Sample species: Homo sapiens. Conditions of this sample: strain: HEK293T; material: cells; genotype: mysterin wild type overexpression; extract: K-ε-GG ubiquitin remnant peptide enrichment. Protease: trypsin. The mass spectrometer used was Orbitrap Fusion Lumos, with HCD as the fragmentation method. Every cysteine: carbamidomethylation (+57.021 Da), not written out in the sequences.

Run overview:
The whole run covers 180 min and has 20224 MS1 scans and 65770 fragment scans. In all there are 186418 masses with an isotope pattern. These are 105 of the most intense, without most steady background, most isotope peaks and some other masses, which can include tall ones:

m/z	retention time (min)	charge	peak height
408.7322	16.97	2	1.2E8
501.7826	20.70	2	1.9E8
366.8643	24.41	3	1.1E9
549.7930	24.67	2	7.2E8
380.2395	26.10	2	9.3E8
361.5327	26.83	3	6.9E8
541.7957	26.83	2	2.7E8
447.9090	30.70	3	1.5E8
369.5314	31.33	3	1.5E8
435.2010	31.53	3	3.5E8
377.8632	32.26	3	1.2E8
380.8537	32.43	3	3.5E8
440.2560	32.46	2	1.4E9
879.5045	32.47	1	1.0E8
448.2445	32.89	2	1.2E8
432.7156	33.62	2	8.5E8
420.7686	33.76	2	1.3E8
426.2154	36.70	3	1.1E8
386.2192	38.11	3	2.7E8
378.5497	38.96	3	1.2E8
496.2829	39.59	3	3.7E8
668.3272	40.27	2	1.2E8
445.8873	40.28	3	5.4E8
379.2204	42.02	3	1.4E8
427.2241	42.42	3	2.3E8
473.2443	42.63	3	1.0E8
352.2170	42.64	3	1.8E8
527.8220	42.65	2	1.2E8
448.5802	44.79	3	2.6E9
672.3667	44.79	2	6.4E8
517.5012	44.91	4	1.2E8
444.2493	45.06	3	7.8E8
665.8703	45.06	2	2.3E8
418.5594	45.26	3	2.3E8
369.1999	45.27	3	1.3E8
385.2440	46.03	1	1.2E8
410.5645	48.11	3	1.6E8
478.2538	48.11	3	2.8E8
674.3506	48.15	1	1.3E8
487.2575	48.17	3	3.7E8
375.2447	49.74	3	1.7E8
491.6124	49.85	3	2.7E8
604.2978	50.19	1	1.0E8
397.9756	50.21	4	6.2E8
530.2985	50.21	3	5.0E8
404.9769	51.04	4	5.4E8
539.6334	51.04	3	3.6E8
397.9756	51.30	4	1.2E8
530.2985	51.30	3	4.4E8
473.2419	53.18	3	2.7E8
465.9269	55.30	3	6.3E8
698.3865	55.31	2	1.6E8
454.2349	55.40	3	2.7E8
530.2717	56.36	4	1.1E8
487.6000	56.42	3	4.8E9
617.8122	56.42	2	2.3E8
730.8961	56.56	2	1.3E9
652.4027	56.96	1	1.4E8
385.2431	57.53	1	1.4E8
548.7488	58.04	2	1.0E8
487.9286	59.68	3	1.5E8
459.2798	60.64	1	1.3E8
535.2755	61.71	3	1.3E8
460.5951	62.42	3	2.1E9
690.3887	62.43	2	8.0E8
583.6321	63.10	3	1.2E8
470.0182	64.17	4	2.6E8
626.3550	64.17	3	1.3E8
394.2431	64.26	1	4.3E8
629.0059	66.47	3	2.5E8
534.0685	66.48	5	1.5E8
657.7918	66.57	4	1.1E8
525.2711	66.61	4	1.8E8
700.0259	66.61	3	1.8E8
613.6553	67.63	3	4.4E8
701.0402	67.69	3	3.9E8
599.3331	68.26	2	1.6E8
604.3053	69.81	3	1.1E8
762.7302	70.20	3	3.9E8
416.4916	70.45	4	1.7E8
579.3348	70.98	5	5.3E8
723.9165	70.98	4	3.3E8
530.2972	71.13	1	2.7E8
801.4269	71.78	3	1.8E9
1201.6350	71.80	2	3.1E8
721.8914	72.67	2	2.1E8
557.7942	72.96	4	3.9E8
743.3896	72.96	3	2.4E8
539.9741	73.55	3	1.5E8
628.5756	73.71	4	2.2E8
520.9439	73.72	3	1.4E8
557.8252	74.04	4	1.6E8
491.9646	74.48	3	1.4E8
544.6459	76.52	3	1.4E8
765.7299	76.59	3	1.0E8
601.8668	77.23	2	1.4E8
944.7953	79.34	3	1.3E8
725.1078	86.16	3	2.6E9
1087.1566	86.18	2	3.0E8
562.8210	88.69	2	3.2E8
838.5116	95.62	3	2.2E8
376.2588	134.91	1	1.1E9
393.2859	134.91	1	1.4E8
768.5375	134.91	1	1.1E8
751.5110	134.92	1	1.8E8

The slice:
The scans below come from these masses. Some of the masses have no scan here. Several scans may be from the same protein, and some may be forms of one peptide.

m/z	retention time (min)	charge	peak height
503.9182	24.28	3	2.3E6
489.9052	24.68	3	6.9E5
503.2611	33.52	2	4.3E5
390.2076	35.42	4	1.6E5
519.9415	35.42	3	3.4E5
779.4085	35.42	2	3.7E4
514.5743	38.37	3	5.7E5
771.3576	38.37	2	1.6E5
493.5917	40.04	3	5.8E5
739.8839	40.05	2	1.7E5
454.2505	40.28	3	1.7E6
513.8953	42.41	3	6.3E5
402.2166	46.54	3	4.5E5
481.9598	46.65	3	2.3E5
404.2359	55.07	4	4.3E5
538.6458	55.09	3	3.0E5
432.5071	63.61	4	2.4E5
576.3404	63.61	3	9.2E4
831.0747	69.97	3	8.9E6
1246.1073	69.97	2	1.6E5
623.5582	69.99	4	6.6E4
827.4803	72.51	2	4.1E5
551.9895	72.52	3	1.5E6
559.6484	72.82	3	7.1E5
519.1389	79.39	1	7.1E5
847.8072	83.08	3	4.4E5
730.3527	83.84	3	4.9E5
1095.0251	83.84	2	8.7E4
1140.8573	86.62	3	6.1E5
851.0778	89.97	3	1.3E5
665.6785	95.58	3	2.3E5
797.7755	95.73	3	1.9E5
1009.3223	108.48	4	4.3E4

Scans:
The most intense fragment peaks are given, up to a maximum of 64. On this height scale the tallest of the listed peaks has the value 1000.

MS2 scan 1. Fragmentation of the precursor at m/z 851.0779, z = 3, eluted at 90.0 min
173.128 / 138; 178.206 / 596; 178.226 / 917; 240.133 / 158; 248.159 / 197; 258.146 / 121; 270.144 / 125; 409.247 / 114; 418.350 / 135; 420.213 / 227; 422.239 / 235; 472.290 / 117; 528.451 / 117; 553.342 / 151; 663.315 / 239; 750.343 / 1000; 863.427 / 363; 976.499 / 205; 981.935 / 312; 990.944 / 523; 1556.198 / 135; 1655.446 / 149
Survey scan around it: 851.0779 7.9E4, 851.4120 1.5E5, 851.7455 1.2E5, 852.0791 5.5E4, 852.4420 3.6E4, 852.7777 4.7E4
Fragment annotation: none
First choice: no peptide assigned

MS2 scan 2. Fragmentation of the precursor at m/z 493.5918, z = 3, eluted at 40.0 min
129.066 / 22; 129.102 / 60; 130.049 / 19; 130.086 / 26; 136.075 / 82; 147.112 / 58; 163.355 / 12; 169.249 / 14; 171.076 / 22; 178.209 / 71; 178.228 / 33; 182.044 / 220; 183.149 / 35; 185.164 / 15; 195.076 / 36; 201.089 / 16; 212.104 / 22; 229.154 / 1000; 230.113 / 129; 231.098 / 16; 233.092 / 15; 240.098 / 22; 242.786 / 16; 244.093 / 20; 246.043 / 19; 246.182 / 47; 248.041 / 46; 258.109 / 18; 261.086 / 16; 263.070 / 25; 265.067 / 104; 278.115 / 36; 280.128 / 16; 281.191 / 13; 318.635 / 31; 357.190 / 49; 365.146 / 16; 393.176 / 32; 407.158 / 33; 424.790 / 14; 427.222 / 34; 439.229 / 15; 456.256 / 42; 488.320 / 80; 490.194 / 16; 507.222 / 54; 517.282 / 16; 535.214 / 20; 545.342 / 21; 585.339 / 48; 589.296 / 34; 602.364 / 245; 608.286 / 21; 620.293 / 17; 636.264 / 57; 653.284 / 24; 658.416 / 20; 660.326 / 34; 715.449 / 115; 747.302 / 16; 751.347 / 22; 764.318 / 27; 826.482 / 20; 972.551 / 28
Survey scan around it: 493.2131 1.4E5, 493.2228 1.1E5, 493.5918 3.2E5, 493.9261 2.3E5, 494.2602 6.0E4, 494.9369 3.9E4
Fragment annotation: 147.11 (y_1 +K), 246.18 (y_2 +V), 488.32 (y_3 +K(gg)), 602.36 (y_4 +N), 715.45 (y_5 +I), 972.55 (y_7 +EQ), 230.11 (b_2 +TQ), 393.18 (b_3 +Y), 507.22 (b_4 +N), 636.26 (b_5 +E), 764.32 (b_6 +Q), 129.10 (y_1-H2O), 130.09 (y_1-NH3), 229.15 (y_2-NH3), 585.34 (y_4-NH3), 826.48 (y_6-NH3), 212.10 (b_2-H2O), 490.19 (b_4-NH3), 747.30 (b_6-NH3), 608.29 (b_9-H2O++), 240.10 (internal EQ-H2O), 244.09 (internal NE), 258.11 (internal EQ), 278.12 (internal YN), 357.19 (internal NK(gg)), 407.16 (internal YNE), 456.26 (internal NK(gg)V), 535.21 (internal QYNE), 136.08 (Y immonium)
First choice: TQYNEQINK(gg)VK
Posterior probability: 99%
Protein: E3 ubiquitin-protein ligase DZIP3 (DZIP3, Q86Y13)

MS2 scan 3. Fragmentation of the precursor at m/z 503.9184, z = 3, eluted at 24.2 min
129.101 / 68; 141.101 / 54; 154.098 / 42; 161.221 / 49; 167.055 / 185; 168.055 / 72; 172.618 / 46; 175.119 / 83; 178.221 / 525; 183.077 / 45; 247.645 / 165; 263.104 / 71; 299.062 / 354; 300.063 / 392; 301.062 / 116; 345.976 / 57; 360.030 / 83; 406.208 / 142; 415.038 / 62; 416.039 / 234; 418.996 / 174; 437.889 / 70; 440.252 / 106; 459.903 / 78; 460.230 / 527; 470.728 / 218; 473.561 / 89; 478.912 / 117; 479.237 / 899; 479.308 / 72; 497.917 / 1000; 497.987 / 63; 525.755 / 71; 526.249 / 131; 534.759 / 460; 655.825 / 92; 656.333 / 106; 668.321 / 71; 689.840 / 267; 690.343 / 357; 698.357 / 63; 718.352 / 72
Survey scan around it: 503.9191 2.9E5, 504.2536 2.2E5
Fragment annotation: 175.12 (y_1 +R), 247.65 (y_3++ +YR), 406.21 (y_6++ +STE), 470.73 (y_7++ +E), 534.76 (y_8++ +Q), 655.83 (y_9++ +K(gg)), 668.32 (b_10++), 525.76 (y_8-H2O++), 526.25 (y_8-NH3++), 183.08 (b_2-NH3), 497.92 (precursor-H2O+++)
First choice: QAK(gg)QESTEYRR
Posterior probability: 99%
Protein: Vimentin (VIM, P08670)

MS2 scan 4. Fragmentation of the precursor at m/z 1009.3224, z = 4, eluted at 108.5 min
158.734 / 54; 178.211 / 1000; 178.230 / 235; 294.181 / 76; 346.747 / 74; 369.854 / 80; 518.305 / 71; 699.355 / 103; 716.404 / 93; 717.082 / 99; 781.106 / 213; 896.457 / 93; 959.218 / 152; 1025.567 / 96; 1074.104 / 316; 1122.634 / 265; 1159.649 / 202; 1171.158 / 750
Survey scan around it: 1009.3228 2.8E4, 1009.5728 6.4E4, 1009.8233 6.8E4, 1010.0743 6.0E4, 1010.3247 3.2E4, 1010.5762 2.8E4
Fragment annotation: 1025.57 (y_18++), 1074.10 (y_19++ +P), 716.40 (y_19+++), 1122.63 (y_20++ +P), 1171.16 (y_21++ +P), 781.11 (y_21+++), 959.22 (y_26+++), 1159.65 (b_10), 294.18 (internal PPV)
First choice: VK(gg)QGFALSTLPPVQLPPPPPSPEILMQQFLGRPLVK
Posterior probability: 60%
Runners-up: something else (40%)
Protein: E3 ubiquitin-protein ligase DZIP3 (DZIP3, Q86Y13), if the peptide is right

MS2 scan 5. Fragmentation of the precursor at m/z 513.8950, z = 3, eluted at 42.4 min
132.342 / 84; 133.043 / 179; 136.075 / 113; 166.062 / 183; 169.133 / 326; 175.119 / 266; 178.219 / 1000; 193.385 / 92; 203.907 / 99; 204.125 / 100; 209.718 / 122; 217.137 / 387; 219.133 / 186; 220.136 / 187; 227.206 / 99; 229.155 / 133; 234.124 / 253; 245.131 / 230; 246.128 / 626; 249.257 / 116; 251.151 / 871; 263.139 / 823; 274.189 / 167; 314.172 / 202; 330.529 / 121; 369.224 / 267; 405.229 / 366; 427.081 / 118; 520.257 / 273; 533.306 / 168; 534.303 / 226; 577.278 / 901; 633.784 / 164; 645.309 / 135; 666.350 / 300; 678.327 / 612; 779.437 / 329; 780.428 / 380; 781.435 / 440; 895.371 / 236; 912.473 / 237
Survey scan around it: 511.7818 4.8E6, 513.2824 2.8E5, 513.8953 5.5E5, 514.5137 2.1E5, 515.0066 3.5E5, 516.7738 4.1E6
Fragment annotation: 175.12 (y_1 +R), 274.19 (y_2 +V), 405.23 (y_3 +M), 520.26 (y_4 +D), 577.28 (y_5 +G), 678.33 (y_6 +T), 895.37 (y_8 +GC), 633.78 (y_10++ +K(gg)E), 645.31 (b_4), 133.04 (a_1), 246.13 (a_2)
First choice: CLK(gg)EGCTGDMVR
Posterior probability: 99%
Protein: E3 ubiquitin-protein ligase DZIP3 (DZIP3, Q86Y13)

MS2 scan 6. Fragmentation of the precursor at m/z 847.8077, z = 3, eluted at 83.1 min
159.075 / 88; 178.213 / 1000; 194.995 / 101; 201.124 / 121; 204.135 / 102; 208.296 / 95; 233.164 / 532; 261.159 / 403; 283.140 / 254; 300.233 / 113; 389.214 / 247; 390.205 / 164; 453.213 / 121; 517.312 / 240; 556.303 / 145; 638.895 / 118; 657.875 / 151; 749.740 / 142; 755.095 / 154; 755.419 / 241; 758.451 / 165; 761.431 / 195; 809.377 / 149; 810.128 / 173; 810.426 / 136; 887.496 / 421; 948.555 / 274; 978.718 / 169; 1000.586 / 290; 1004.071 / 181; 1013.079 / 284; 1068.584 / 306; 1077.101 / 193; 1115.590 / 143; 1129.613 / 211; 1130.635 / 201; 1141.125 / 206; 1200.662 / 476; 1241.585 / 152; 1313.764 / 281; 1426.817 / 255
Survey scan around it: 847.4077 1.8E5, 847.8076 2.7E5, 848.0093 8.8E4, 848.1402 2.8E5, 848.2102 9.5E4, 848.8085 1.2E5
Fragment annotation: 204.14 (y_2 +GK), 389.21 (y_4 +GQ), 517.31 (y_5 +K), 758.45 (y_7 +QL), 887.50 (y_8 +E), 1000.59 (y_9 +L), 1129.61 (y_10 +E), 1200.66 (y_11 +A), 1313.76 (y_12 +L), 1426.82 (y_13 +L), 948.56 (y_16++ +NK(gg)I), 1141.13 (y_19++ +EQQ), 261.16 (b_2 +FL), 390.21 (b_3 +E), 1115.59 (b_8), 1077.10 (b_17++), 556.30 (y_10-H2O++), 1004.07 (y_17-NH3++), 1068.58 (b_17-NH3++), 233.16 (a_2)
First choice: FLEQQNK(gg)ILLAELEQLKGQGK
Posterior probability: 99%
Protein: Vimentin (VIM, P08670)

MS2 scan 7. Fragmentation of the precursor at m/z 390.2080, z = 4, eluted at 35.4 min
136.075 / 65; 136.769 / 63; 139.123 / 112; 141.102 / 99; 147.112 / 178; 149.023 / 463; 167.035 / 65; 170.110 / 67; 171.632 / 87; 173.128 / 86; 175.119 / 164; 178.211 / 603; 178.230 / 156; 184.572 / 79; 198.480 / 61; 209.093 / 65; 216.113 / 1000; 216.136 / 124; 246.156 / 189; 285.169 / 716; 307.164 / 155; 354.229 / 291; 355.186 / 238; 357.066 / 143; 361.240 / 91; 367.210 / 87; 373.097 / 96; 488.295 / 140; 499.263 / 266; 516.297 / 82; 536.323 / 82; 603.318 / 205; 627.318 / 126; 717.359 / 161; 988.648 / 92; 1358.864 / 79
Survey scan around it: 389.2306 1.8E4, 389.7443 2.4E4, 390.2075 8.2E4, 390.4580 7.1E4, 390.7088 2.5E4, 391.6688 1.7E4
Fragment annotation: 175.12 (y_1 +R), 246.16 (y_2 +A), 488.30 (y_3 +K(gg)), 603.32 (y_4 +D), 717.36 (y_5 +N), 285.17 (b_2 +RQ), 499.26 (b_4 +VD), 627.32 (b_5 +Q), 367.21 (b_3-NH3)
First choice: RQVDQLTNDK(gg)AR
Posterior probability: 99%
Protein: Vimentin (VIM, P08670)

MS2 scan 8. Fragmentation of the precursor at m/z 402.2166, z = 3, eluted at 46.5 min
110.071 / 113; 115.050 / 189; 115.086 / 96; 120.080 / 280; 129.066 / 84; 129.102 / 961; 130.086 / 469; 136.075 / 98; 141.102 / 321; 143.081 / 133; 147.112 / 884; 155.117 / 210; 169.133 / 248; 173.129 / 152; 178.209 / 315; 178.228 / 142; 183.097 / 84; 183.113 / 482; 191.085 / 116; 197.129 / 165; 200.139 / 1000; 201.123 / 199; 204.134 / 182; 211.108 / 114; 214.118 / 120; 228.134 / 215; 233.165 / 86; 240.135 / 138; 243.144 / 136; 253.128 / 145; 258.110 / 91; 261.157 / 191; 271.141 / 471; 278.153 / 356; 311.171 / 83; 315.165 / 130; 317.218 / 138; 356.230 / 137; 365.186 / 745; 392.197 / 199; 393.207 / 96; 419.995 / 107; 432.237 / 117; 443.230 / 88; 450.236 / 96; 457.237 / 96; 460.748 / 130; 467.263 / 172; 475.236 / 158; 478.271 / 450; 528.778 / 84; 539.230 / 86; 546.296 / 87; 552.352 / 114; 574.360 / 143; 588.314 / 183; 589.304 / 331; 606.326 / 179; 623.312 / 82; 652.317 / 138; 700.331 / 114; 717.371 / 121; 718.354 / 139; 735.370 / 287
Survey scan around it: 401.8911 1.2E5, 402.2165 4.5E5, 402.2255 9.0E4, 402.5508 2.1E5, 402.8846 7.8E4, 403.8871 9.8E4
Fragment annotation: 147.11 (y_1 +K), 278.15 (y_2 +M), 365.19 (y_3 +S), 183.10 (y_3++), 478.27 (y_4 +L), 606.33 (y_5 +Q), 735.37 (y_6 +E), 228.13 (b_2 +NL), 129.10 (y_1-H2O), 130.09 (y_1-NH3), 588.31 (y_5-H2O), 589.30 (y_5-NH3), 717.37 (y_6-H2O), 718.35 (y_6-NH3), 211.11 (b_2-NH3), 200.14 (a_2)
First choice: NLK(gg)EQLSMK
Posterior probability: 99%
Protein: E3 ubiquitin-protein ligase DZIP3 (DZIP3, Q86Y13)

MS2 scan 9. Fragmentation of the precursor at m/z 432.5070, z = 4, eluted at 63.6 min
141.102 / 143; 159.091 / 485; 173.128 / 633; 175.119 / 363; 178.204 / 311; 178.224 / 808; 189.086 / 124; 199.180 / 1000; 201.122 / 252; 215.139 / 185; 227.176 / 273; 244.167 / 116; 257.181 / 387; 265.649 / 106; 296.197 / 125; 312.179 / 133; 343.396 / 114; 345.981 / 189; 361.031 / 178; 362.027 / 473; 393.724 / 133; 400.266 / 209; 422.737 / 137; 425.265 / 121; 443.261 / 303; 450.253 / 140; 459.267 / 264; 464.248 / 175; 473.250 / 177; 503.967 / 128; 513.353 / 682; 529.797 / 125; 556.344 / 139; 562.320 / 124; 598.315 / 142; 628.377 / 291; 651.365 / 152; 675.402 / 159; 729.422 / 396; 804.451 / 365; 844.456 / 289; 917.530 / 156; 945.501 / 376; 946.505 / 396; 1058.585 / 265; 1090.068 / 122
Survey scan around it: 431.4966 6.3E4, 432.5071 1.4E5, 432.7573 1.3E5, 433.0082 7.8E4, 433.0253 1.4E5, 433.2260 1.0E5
Fragment annotation: 244.17 (y_2 +PK), 400.27 (y_3 +R), 513.35 (y_4 +I), 257.18 (y_4++), 628.38 (y_5 +D), 729.42 (y_6 +T), 844.46 (y_7 +D), 422.74 (y_7++), 945.50 (y_8 +T), 473.25 (y_8++), 1058.59 (y_9 +I), 529.80 (y_9++), 227.18 (b_2 +LI), 464.25 (y_8-H2O++), 296.20 (b_3-H2O), 199.18 (a_2), 173.13 (internal IS-CO), 201.12 (internal IS), 215.14 (internal IT), 443.26 (internal SLK(gg)), 556.34 (internal ISLK(gg)), 946.51 (y_8 M+1)
First choice: LISLK(gg)ITDTDIRPK
Posterior probability: 99%
Protein: E3 ubiquitin-protein ligase DZIP3 (DZIP3, Q86Y13)

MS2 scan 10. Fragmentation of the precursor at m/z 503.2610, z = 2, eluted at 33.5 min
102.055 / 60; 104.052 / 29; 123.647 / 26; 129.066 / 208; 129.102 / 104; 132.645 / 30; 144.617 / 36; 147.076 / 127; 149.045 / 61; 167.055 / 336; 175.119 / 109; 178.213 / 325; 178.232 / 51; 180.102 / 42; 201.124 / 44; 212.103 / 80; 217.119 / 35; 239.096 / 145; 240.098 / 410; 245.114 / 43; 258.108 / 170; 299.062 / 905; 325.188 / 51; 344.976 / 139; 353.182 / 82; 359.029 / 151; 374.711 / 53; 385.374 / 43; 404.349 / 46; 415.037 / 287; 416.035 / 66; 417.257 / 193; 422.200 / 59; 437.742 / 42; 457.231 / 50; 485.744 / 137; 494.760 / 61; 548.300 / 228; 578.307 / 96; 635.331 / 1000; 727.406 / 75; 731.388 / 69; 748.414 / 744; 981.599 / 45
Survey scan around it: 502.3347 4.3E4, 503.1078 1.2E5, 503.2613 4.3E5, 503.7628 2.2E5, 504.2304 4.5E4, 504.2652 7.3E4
Fragment annotation: 175.12 (y_1 +R), 417.26 (y_2 +K(gg)), 548.30 (y_3 +M), 635.33 (y_4 +S), 748.41 (y_5 +L), 374.71 (y_5++), 258.11 (b_2 +EQ), 731.39 (y_5-NH3), 240.10 (b_2-H2O), 353.18 (b_3-H2O), 102.06 (a_1), 201.12 (internal LS), 104.05 (M immonium)
First choice: EQLSMK(gg)R
Posterior probability: 99%
Protein: E3 ubiquitin-protein ligase DZIP3 (DZIP3, Q86Y13)

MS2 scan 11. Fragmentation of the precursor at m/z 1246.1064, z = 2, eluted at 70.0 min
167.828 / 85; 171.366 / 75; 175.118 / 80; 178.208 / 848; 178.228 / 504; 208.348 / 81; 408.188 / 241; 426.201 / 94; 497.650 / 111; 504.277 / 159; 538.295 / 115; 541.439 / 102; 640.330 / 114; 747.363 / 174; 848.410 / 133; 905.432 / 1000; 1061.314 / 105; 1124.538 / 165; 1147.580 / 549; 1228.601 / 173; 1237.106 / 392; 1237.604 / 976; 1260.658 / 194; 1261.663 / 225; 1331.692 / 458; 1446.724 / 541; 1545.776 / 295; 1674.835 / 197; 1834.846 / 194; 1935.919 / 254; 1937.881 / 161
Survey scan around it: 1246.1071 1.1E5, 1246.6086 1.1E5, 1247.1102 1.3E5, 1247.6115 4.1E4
Fragment annotation: 175.12 (y_1 +R), 504.28 (y_4 +SLE), 747.36 (y_6 +NE), 848.41 (y_7 +T), 905.43 (y_8 +G), 1147.58 (y_9 +K(gg)), 1260.66 (y_10 +L), 1331.69 (y_11 +A), 1446.72 (y_12 +D), 1545.78 (y_13 +V), 1674.84 (y_14 +E), 1834.85 (y_15 +C), 1935.92 (y_16 +T), 426.20 (b_4-NH3), 538.30 (b_5-H2O), 640.33 (b_6-NH3), 1237.11 (precursor-H2O++), 1237.60 (precursor-NH3++), 1261.66 (y_10 M+1)
First choice: QVQSLTCEVDALK(gg)GTNESLER
Posterior probability: 99%
Protein: Vimentin (VIM, P08670)

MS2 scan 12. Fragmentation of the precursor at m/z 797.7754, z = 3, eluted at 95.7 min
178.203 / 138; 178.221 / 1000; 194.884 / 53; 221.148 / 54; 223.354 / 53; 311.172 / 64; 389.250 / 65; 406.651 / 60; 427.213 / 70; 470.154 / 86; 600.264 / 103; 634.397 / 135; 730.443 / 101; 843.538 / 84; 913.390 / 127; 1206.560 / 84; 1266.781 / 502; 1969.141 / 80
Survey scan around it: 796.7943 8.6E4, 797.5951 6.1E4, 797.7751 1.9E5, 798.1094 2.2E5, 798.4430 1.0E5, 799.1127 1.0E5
Fragment annotation: 389.25 (y_2 +K(gg)K), 730.44 (y_5 +LEV), 843.54 (y_6 +L), 1266.78 (y_10), 600.26 (b_5), 913.39 (b_8 +PTD), 470.15 (b_4-NH3), 311.17 (internal PVN)
First choice: QENDIPTDLVPVNLLLEVK(gg)K
Posterior probability: 85%
Runners-up: something else (15%)
Protein: E3 ubiquitin-protein ligase DZIP3 (DZIP3, Q86Y13)

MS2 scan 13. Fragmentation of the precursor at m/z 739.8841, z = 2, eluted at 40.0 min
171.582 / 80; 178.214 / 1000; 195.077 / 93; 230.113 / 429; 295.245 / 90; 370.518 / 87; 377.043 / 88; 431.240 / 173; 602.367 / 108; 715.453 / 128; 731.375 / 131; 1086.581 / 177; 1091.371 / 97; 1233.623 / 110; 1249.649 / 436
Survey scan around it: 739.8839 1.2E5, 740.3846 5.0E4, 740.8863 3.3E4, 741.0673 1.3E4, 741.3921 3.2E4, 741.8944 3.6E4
The same neutral mass as scan 2, at another charge and at about the same time. Shared peaks include scan 2's b_2, y_4 and y_5.
Fragment annotation: 602.37 (y_4), 715.45 (y_5 +I), 1086.58 (y_8 +NEQ), 1249.65 (y_9 +Y), 230.11 (b_2 +TQ), 731.38 (precursor-NH3++)
First choice: TQYNEQINK(gg)VK
Posterior probability: 80%
Runners-up: TQYNEQINKVK(gg) (10%)
The doubt is over which residue is modified.
Protein: E3 ubiquitin-protein ligase DZIP3 (DZIP3, Q86Y13)

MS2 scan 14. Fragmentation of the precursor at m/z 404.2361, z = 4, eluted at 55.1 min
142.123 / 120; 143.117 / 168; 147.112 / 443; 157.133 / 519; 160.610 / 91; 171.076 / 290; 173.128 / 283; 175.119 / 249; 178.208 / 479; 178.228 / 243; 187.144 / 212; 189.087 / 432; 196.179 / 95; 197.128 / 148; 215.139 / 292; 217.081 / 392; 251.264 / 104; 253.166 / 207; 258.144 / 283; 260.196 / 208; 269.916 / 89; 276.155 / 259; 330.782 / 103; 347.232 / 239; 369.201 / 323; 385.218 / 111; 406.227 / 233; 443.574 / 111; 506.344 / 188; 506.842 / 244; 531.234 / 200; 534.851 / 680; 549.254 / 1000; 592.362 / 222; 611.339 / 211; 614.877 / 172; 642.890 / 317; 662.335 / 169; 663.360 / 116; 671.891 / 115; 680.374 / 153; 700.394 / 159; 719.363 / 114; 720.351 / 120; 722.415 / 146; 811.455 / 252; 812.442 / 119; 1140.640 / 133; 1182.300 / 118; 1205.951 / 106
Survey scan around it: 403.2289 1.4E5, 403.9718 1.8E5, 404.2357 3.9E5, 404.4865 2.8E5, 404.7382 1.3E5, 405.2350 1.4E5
Fragment annotation: 147.11 (y_1 +K), 260.20 (y_2 +L), 347.23 (y_3 +S), 534.85 (y_8++), 592.36 (y_9++ +D), 642.89 (y_10++ +T), 700.39 (y_11++ +D), 215.14 (b_2 +IT), 197.13 (b_2-H2O), 187.14 (a_2), 385.22 (internal DIR)
First choice: ITDTDIRPK(gg)ISLK
Posterior probability: 99%
Protein: E3 ubiquitin-protein ligase DZIP3 (DZIP3, Q86Y13)

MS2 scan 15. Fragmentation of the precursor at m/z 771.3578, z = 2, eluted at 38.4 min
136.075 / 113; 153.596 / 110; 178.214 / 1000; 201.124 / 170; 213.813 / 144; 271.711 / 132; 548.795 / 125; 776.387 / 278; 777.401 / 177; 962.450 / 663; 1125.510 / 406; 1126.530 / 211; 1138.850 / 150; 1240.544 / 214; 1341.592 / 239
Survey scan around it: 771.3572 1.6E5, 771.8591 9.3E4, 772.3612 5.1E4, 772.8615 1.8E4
Fragment annotation: 776.39 (y_5), 962.45 (y_7 +GE), 1125.51 (y_8 +Y), 1240.54 (y_9 +D), 1341.59 (y_10 +T), 201.12 (b_2 +VT), 136.08 (Y immonium)
First choice: VTTDYGETEK(gg)ER
Posterior probability: 90%
Protein: E3 ubiquitin-protein ligase DZIP3 (DZIP3, Q86Y13)

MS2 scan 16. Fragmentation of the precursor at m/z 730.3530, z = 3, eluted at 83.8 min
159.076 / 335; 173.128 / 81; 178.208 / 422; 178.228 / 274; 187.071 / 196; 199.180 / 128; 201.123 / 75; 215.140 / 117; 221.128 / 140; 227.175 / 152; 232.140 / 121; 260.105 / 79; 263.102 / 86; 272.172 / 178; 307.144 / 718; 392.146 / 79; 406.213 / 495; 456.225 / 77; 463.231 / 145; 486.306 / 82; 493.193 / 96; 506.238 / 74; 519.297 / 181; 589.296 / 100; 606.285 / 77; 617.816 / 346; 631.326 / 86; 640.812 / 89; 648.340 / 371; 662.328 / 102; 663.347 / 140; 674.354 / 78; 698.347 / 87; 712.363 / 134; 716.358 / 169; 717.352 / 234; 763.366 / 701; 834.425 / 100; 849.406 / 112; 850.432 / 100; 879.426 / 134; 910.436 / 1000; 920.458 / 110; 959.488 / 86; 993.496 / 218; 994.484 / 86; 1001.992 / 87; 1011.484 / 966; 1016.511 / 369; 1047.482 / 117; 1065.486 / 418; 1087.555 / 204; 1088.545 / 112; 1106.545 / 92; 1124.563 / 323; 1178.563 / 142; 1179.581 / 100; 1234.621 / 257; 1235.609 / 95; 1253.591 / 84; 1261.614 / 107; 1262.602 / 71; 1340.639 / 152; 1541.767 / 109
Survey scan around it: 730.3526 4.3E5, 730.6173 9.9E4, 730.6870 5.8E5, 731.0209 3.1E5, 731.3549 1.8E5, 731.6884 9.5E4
Fragment annotation: 307.14 (y_2 +CK), 406.21 (y_3 +V), 519.30 (y_4 +I), 648.34 (y_5 +E), 763.37 (y_6 +D), 910.44 (y_7 +F), 1011.48 (y_8 +T), 506.24 (y_8++), 1124.56 (y_9 +L), 1253.59 (y_10 +E), 1340.64 (y_11 +S), 920.46 (y_15++), 1001.99 (y_16++ +Y), 187.07 (b_2 +DA), 849.41 (b_7), 1065.49 (b_9 +SE), 1178.56 (b_10 +L), 1106.55 (y_9-H2O), 1235.61 (y_10-H2O), 1047.48 (b_9-H2O), 1261.61 (b_11-H2O), 1262.60 (b_11-NH3), 159.08 (a_2), 173.13 (internal SL-CO), 201.12 (internal SL), 215.14 (internal LT), 260.11 (internal VC), 263.10 (internal FD), 392.15 (internal FDE), 463.23 (internal YGK(gg)), 493.19 (internal TFDE)
First choice: DAYGK(gg)SLSELTFDEIVCK
Posterior probability: 99%
Protein: E3 ubiquitin-protein ligase DZIP3 (DZIP3, Q86Y13)

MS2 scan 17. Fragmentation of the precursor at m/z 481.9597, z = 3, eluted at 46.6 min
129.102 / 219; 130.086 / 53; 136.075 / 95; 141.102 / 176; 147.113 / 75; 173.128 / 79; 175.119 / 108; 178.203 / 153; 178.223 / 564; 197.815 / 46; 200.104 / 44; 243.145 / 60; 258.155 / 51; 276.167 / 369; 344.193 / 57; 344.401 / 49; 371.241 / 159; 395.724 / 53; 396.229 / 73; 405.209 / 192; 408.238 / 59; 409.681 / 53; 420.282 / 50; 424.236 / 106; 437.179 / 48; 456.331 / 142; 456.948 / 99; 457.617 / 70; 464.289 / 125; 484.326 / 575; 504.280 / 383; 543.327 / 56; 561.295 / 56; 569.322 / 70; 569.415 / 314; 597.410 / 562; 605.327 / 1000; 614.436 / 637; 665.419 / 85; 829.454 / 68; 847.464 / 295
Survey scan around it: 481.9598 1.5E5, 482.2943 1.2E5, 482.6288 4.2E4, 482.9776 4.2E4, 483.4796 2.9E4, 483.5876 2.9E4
Fragment annotation: 175.12 (y_1 +R), 276.17 (y_2 +T), 405.21 (y_3 +E), 504.28 (y_4 +V), 605.33 (y_5 +T), 847.46 (y_6 +K(gg)), 424.24 (y_6++), 258.16 (b_2 +RT), 371.24 (b_3 +L), 484.33 (b_4 +L), 597.41 (b_5 +I), 420.28 (b_6++ +K(gg)), 829.45 (y_6-H2O), 456.33 (a_4), 569.42 (a_5), 344.19 (internal K(gg)T)
First choice: RTLLIK(gg)TVETR
Posterior probability: 99%
Protein: Vimentin (VIM, P08670)

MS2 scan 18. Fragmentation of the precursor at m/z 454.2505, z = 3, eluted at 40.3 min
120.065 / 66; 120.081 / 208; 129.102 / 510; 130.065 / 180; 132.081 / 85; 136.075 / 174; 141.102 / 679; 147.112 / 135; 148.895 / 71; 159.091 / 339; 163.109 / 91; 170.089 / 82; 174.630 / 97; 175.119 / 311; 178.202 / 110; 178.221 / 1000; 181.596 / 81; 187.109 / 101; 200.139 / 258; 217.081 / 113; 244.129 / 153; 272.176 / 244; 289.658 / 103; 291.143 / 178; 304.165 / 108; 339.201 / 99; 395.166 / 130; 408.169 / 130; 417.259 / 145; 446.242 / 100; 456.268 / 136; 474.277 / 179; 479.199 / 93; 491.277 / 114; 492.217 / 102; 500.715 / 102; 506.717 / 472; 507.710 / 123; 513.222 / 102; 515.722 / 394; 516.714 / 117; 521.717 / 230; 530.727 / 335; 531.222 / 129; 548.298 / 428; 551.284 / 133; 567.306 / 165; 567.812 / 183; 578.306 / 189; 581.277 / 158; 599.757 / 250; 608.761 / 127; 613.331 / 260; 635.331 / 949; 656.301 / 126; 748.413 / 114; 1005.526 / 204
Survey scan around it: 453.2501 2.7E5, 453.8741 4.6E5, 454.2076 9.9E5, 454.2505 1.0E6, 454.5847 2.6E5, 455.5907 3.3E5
Relative to scan 10, this peptide measures about 355.22 Da heavier. Shared peaks include scan 10's y_1, y_2, y_3, y_4 and y_5. Shifted by that mass: scan 10's b_2 to 613.33 (b_5 here).
Fragment annotation: 175.12 (y_1 +R), 417.26 (y_2 +K(gg)), 548.30 (y_3 +M), 635.33 (y_4 +S), 748.41 (y_5 +L), 1005.53 (y_7 +EQ), 567.31 (y_8++ +K), 613.33 (b_5), 339.20 (b_3-NH3), 200.14 (a_2), 567.81 (y_8++ M+1)
First choice: NLKEQLSMK(gg)R
Posterior probability: 99%
Protein: E3 ubiquitin-protein ligase DZIP3 (DZIP3, Q86Y13)

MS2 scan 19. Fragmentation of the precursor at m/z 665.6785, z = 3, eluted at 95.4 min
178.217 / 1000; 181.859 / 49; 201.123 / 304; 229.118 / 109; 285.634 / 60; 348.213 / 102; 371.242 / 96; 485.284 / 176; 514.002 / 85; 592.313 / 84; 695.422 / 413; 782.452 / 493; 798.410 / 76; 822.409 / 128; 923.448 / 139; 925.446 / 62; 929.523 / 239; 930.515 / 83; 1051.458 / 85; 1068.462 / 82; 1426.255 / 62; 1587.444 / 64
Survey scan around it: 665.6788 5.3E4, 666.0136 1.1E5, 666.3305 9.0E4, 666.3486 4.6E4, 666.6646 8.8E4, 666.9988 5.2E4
Fragment annotation: 592.31 (y_5), 822.41 (y_7 +TE), 923.45 (y_8 +T), 229.12 (b_2 +DL), 201.12 (a_2)
First choice: DLLNNFIK(gg)TTESNIMK
Posterior probability: 90%
Protein: E3 ubiquitin-protein ligase DZIP3 (DZIP3, Q86Y13)
Looks chimeric with: ATENDIYNFFSPLNPVR (3+, m/z 666.33): 371.24 (y_3), 485.28 (y_4), 695.42 (y_6), 782.45 (y_7), 929.52 (y_8), 1068.46 (b_9)

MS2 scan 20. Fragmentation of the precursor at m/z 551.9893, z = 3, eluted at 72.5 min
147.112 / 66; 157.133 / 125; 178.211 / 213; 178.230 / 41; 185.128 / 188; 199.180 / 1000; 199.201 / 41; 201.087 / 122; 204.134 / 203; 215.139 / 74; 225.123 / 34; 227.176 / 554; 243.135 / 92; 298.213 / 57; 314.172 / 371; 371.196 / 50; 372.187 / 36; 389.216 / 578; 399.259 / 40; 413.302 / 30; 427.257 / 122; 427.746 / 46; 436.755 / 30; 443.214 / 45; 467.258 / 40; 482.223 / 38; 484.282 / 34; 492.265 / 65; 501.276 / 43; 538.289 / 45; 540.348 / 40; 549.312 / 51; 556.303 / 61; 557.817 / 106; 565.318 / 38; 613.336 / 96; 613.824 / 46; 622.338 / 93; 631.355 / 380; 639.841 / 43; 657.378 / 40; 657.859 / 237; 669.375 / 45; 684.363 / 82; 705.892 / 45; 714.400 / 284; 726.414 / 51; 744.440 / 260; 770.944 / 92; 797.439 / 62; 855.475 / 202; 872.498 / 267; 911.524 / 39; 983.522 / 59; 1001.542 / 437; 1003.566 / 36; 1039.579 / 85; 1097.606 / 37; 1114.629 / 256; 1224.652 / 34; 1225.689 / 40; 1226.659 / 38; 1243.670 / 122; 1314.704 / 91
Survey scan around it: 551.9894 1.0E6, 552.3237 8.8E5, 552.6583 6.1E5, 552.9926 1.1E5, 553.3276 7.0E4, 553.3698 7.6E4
Fragment annotation: 147.11 (y_1 +K), 204.13 (y_2 +G), 389.22 (y_4 +GQ), 631.36 (y_5 +K(gg)), 744.44 (y_6 +L), 872.50 (y_7 +Q), 436.76 (y_7++), 1001.54 (y_8 +E), 501.28 (y_8++), 1114.63 (y_9 +L), 557.82 (y_9++), 1243.67 (y_10 +E), 622.34 (y_10++), 1314.70 (y_11 +A), 657.86 (y_11++), 714.40 (y_12++ +L), 770.94 (y_13++ +L), 227.18 (b_2 +IL), 540.35 (b_5 +LAE), 372.19 (y_4-NH3), 855.48 (y_7-NH3), 983.52 (y_8-H2O), 492.27 (y_8-H2O++), 1097.61 (y_9-NH3), 613.34 (y_10-H2O++), 613.82 (y_10-NH3++), 705.89 (y_12-NH3++), 199.18 (a_2), 157.13 (internal LA-CO), 185.13 (internal LA), 201.09 (internal AE), 215.14 (internal EL-CO), 225.12 (internal EL-H2O), 243.14 (internal EL), 298.21 (internal LLA), 314.17 (internal LAE), 371.20 (internal LEQ), 427.26 (internal LLAE), 443.21 (internal AELE), 484.28 (internal LEQL)
First choice: ILLAELEQLK(gg)GQGK
Posterior probability: 99%
Protein: Vimentin (VIM, P08670)

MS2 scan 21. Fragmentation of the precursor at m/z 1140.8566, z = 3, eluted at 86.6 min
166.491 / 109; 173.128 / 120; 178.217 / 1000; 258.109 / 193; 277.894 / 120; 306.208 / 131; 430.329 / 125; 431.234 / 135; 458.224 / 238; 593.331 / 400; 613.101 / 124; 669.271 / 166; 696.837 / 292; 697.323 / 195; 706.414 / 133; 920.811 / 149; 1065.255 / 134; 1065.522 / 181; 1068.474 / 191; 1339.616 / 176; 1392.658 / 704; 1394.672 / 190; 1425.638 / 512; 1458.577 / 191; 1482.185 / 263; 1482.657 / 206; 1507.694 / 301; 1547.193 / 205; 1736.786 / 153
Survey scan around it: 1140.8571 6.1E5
Fragment annotation: 593.33 (y_5), 706.41 (y_6 +L), 1065.52 (y_9 +DED), 1392.66 (y_12 +PTE), 696.84 (y_12++), 1507.69 (y_13 +D), 1339.62 (y_21++), 1425.64 (y_23++ +GD), 1482.19 (y_24++ +I), 458.22 (b_4), 173.13 (a_2), 258.11 (internal QE)
First choice: SLQEIGDK(gg)N(deam)DHWFDIDPTEDEDLPTTFK
Posterior probability: 55%
Runners-up: SLQEIGDK(gg)NDHWFDIDPTEDEDLPTTFK with an M+1 precursor (35%)
The extra dalton could be deamidation or an isotope peak.
Protein: E3 ubiquitin-protein ligase DZIP3 (DZIP3, Q86Y13)

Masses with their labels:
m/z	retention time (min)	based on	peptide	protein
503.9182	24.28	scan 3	QAK(gg)QESTEYRR	VIM
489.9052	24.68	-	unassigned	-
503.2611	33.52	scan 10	EQLSMK(gg)R	DZIP3
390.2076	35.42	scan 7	RQVDQLTNDK(gg)AR	VIM
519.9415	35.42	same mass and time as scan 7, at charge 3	RQVDQLTNDK(gg)AR	VIM
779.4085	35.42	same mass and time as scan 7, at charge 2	RQVDQLTNDK(gg)AR	VIM
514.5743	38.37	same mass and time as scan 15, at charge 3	VTTDYGETEK(gg)ER	DZIP3
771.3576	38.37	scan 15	VTTDYGETEK(gg)ER	DZIP3
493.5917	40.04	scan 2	TQYNEQINK(gg)VK	DZIP3
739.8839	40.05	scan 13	TQYNEQINK(gg)VK (site uncertain)	DZIP3
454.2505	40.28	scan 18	NLKEQLSMK(gg)R	DZIP3
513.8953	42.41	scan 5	CLK(gg)EGCTGDMVR	DZIP3
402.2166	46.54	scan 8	NLK(gg)EQLSMK	DZIP3
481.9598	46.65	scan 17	RTLLIK(gg)TVETR	VIM
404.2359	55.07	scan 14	ITDTDIRPK(gg)ISLK	DZIP3
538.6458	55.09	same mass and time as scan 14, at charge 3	ITDTDIRPK(gg)ISLK	DZIP3
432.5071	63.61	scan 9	LISLK(gg)ITDTDIRPK	DZIP3
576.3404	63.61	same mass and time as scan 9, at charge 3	LISLK(gg)ITDTDIRPK	DZIP3
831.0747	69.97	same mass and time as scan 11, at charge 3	QVQSLTCEVDALK(gg)GTNESLER	VIM
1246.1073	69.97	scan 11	QVQSLTCEVDALK(gg)GTNESLER	VIM
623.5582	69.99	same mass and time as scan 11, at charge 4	QVQSLTCEVDALK(gg)GTNESLER	VIM
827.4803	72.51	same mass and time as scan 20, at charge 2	ILLAELEQLK(gg)GQGK	VIM
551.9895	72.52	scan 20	ILLAELEQLK(gg)GQGK	VIM
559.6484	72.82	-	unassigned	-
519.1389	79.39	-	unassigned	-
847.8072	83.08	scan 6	FLEQQNK(gg)ILLAELEQLKGQGK	VIM
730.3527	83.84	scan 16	DAYGK(gg)SLSELTFDEIVCK	DZIP3
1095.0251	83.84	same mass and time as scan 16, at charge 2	DAYGK(gg)SLSELTFDEIVCK	DZIP3
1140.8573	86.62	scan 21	SLQEIGDK(gg)N(deam)DHWFDIDPTEDEDLPTTFK (uncertain)	DZIP3
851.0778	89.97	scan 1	unassigned	-
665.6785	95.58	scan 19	DLLNNFIK(gg)TTESNIMK	DZIP3
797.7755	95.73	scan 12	QENDIPTDLVPVNLLLEVK(gg)K	DZIP3
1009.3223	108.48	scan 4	VK(gg)QGFALSTLPPVQLPPPPPSPEILMQQFLGRPLVK (uncertain)	DZIP3, if the peptide is right

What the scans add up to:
- Scans 2, 5, 8, 9, 10, 12, 13, 14, 15, 16, 18, 19 and 21: 12 peptides of E3 ubiquitin-protein ligase DZIP3 (DZIP3, Q86Y13). These scans cover residues 37-56, 205-248, 313-324, 359-376, 739-750, 822-831, 928-938 and 1062-1079 of its 1208 residues. Scan 4 may belong here too.
- Scans 3, 6, 7, 11, 17 and 20: 6 peptides of Vimentin (VIM, P08670). These scans cover residues 123-143, 159-170, 311-342 and 440-450 of its 466 residues.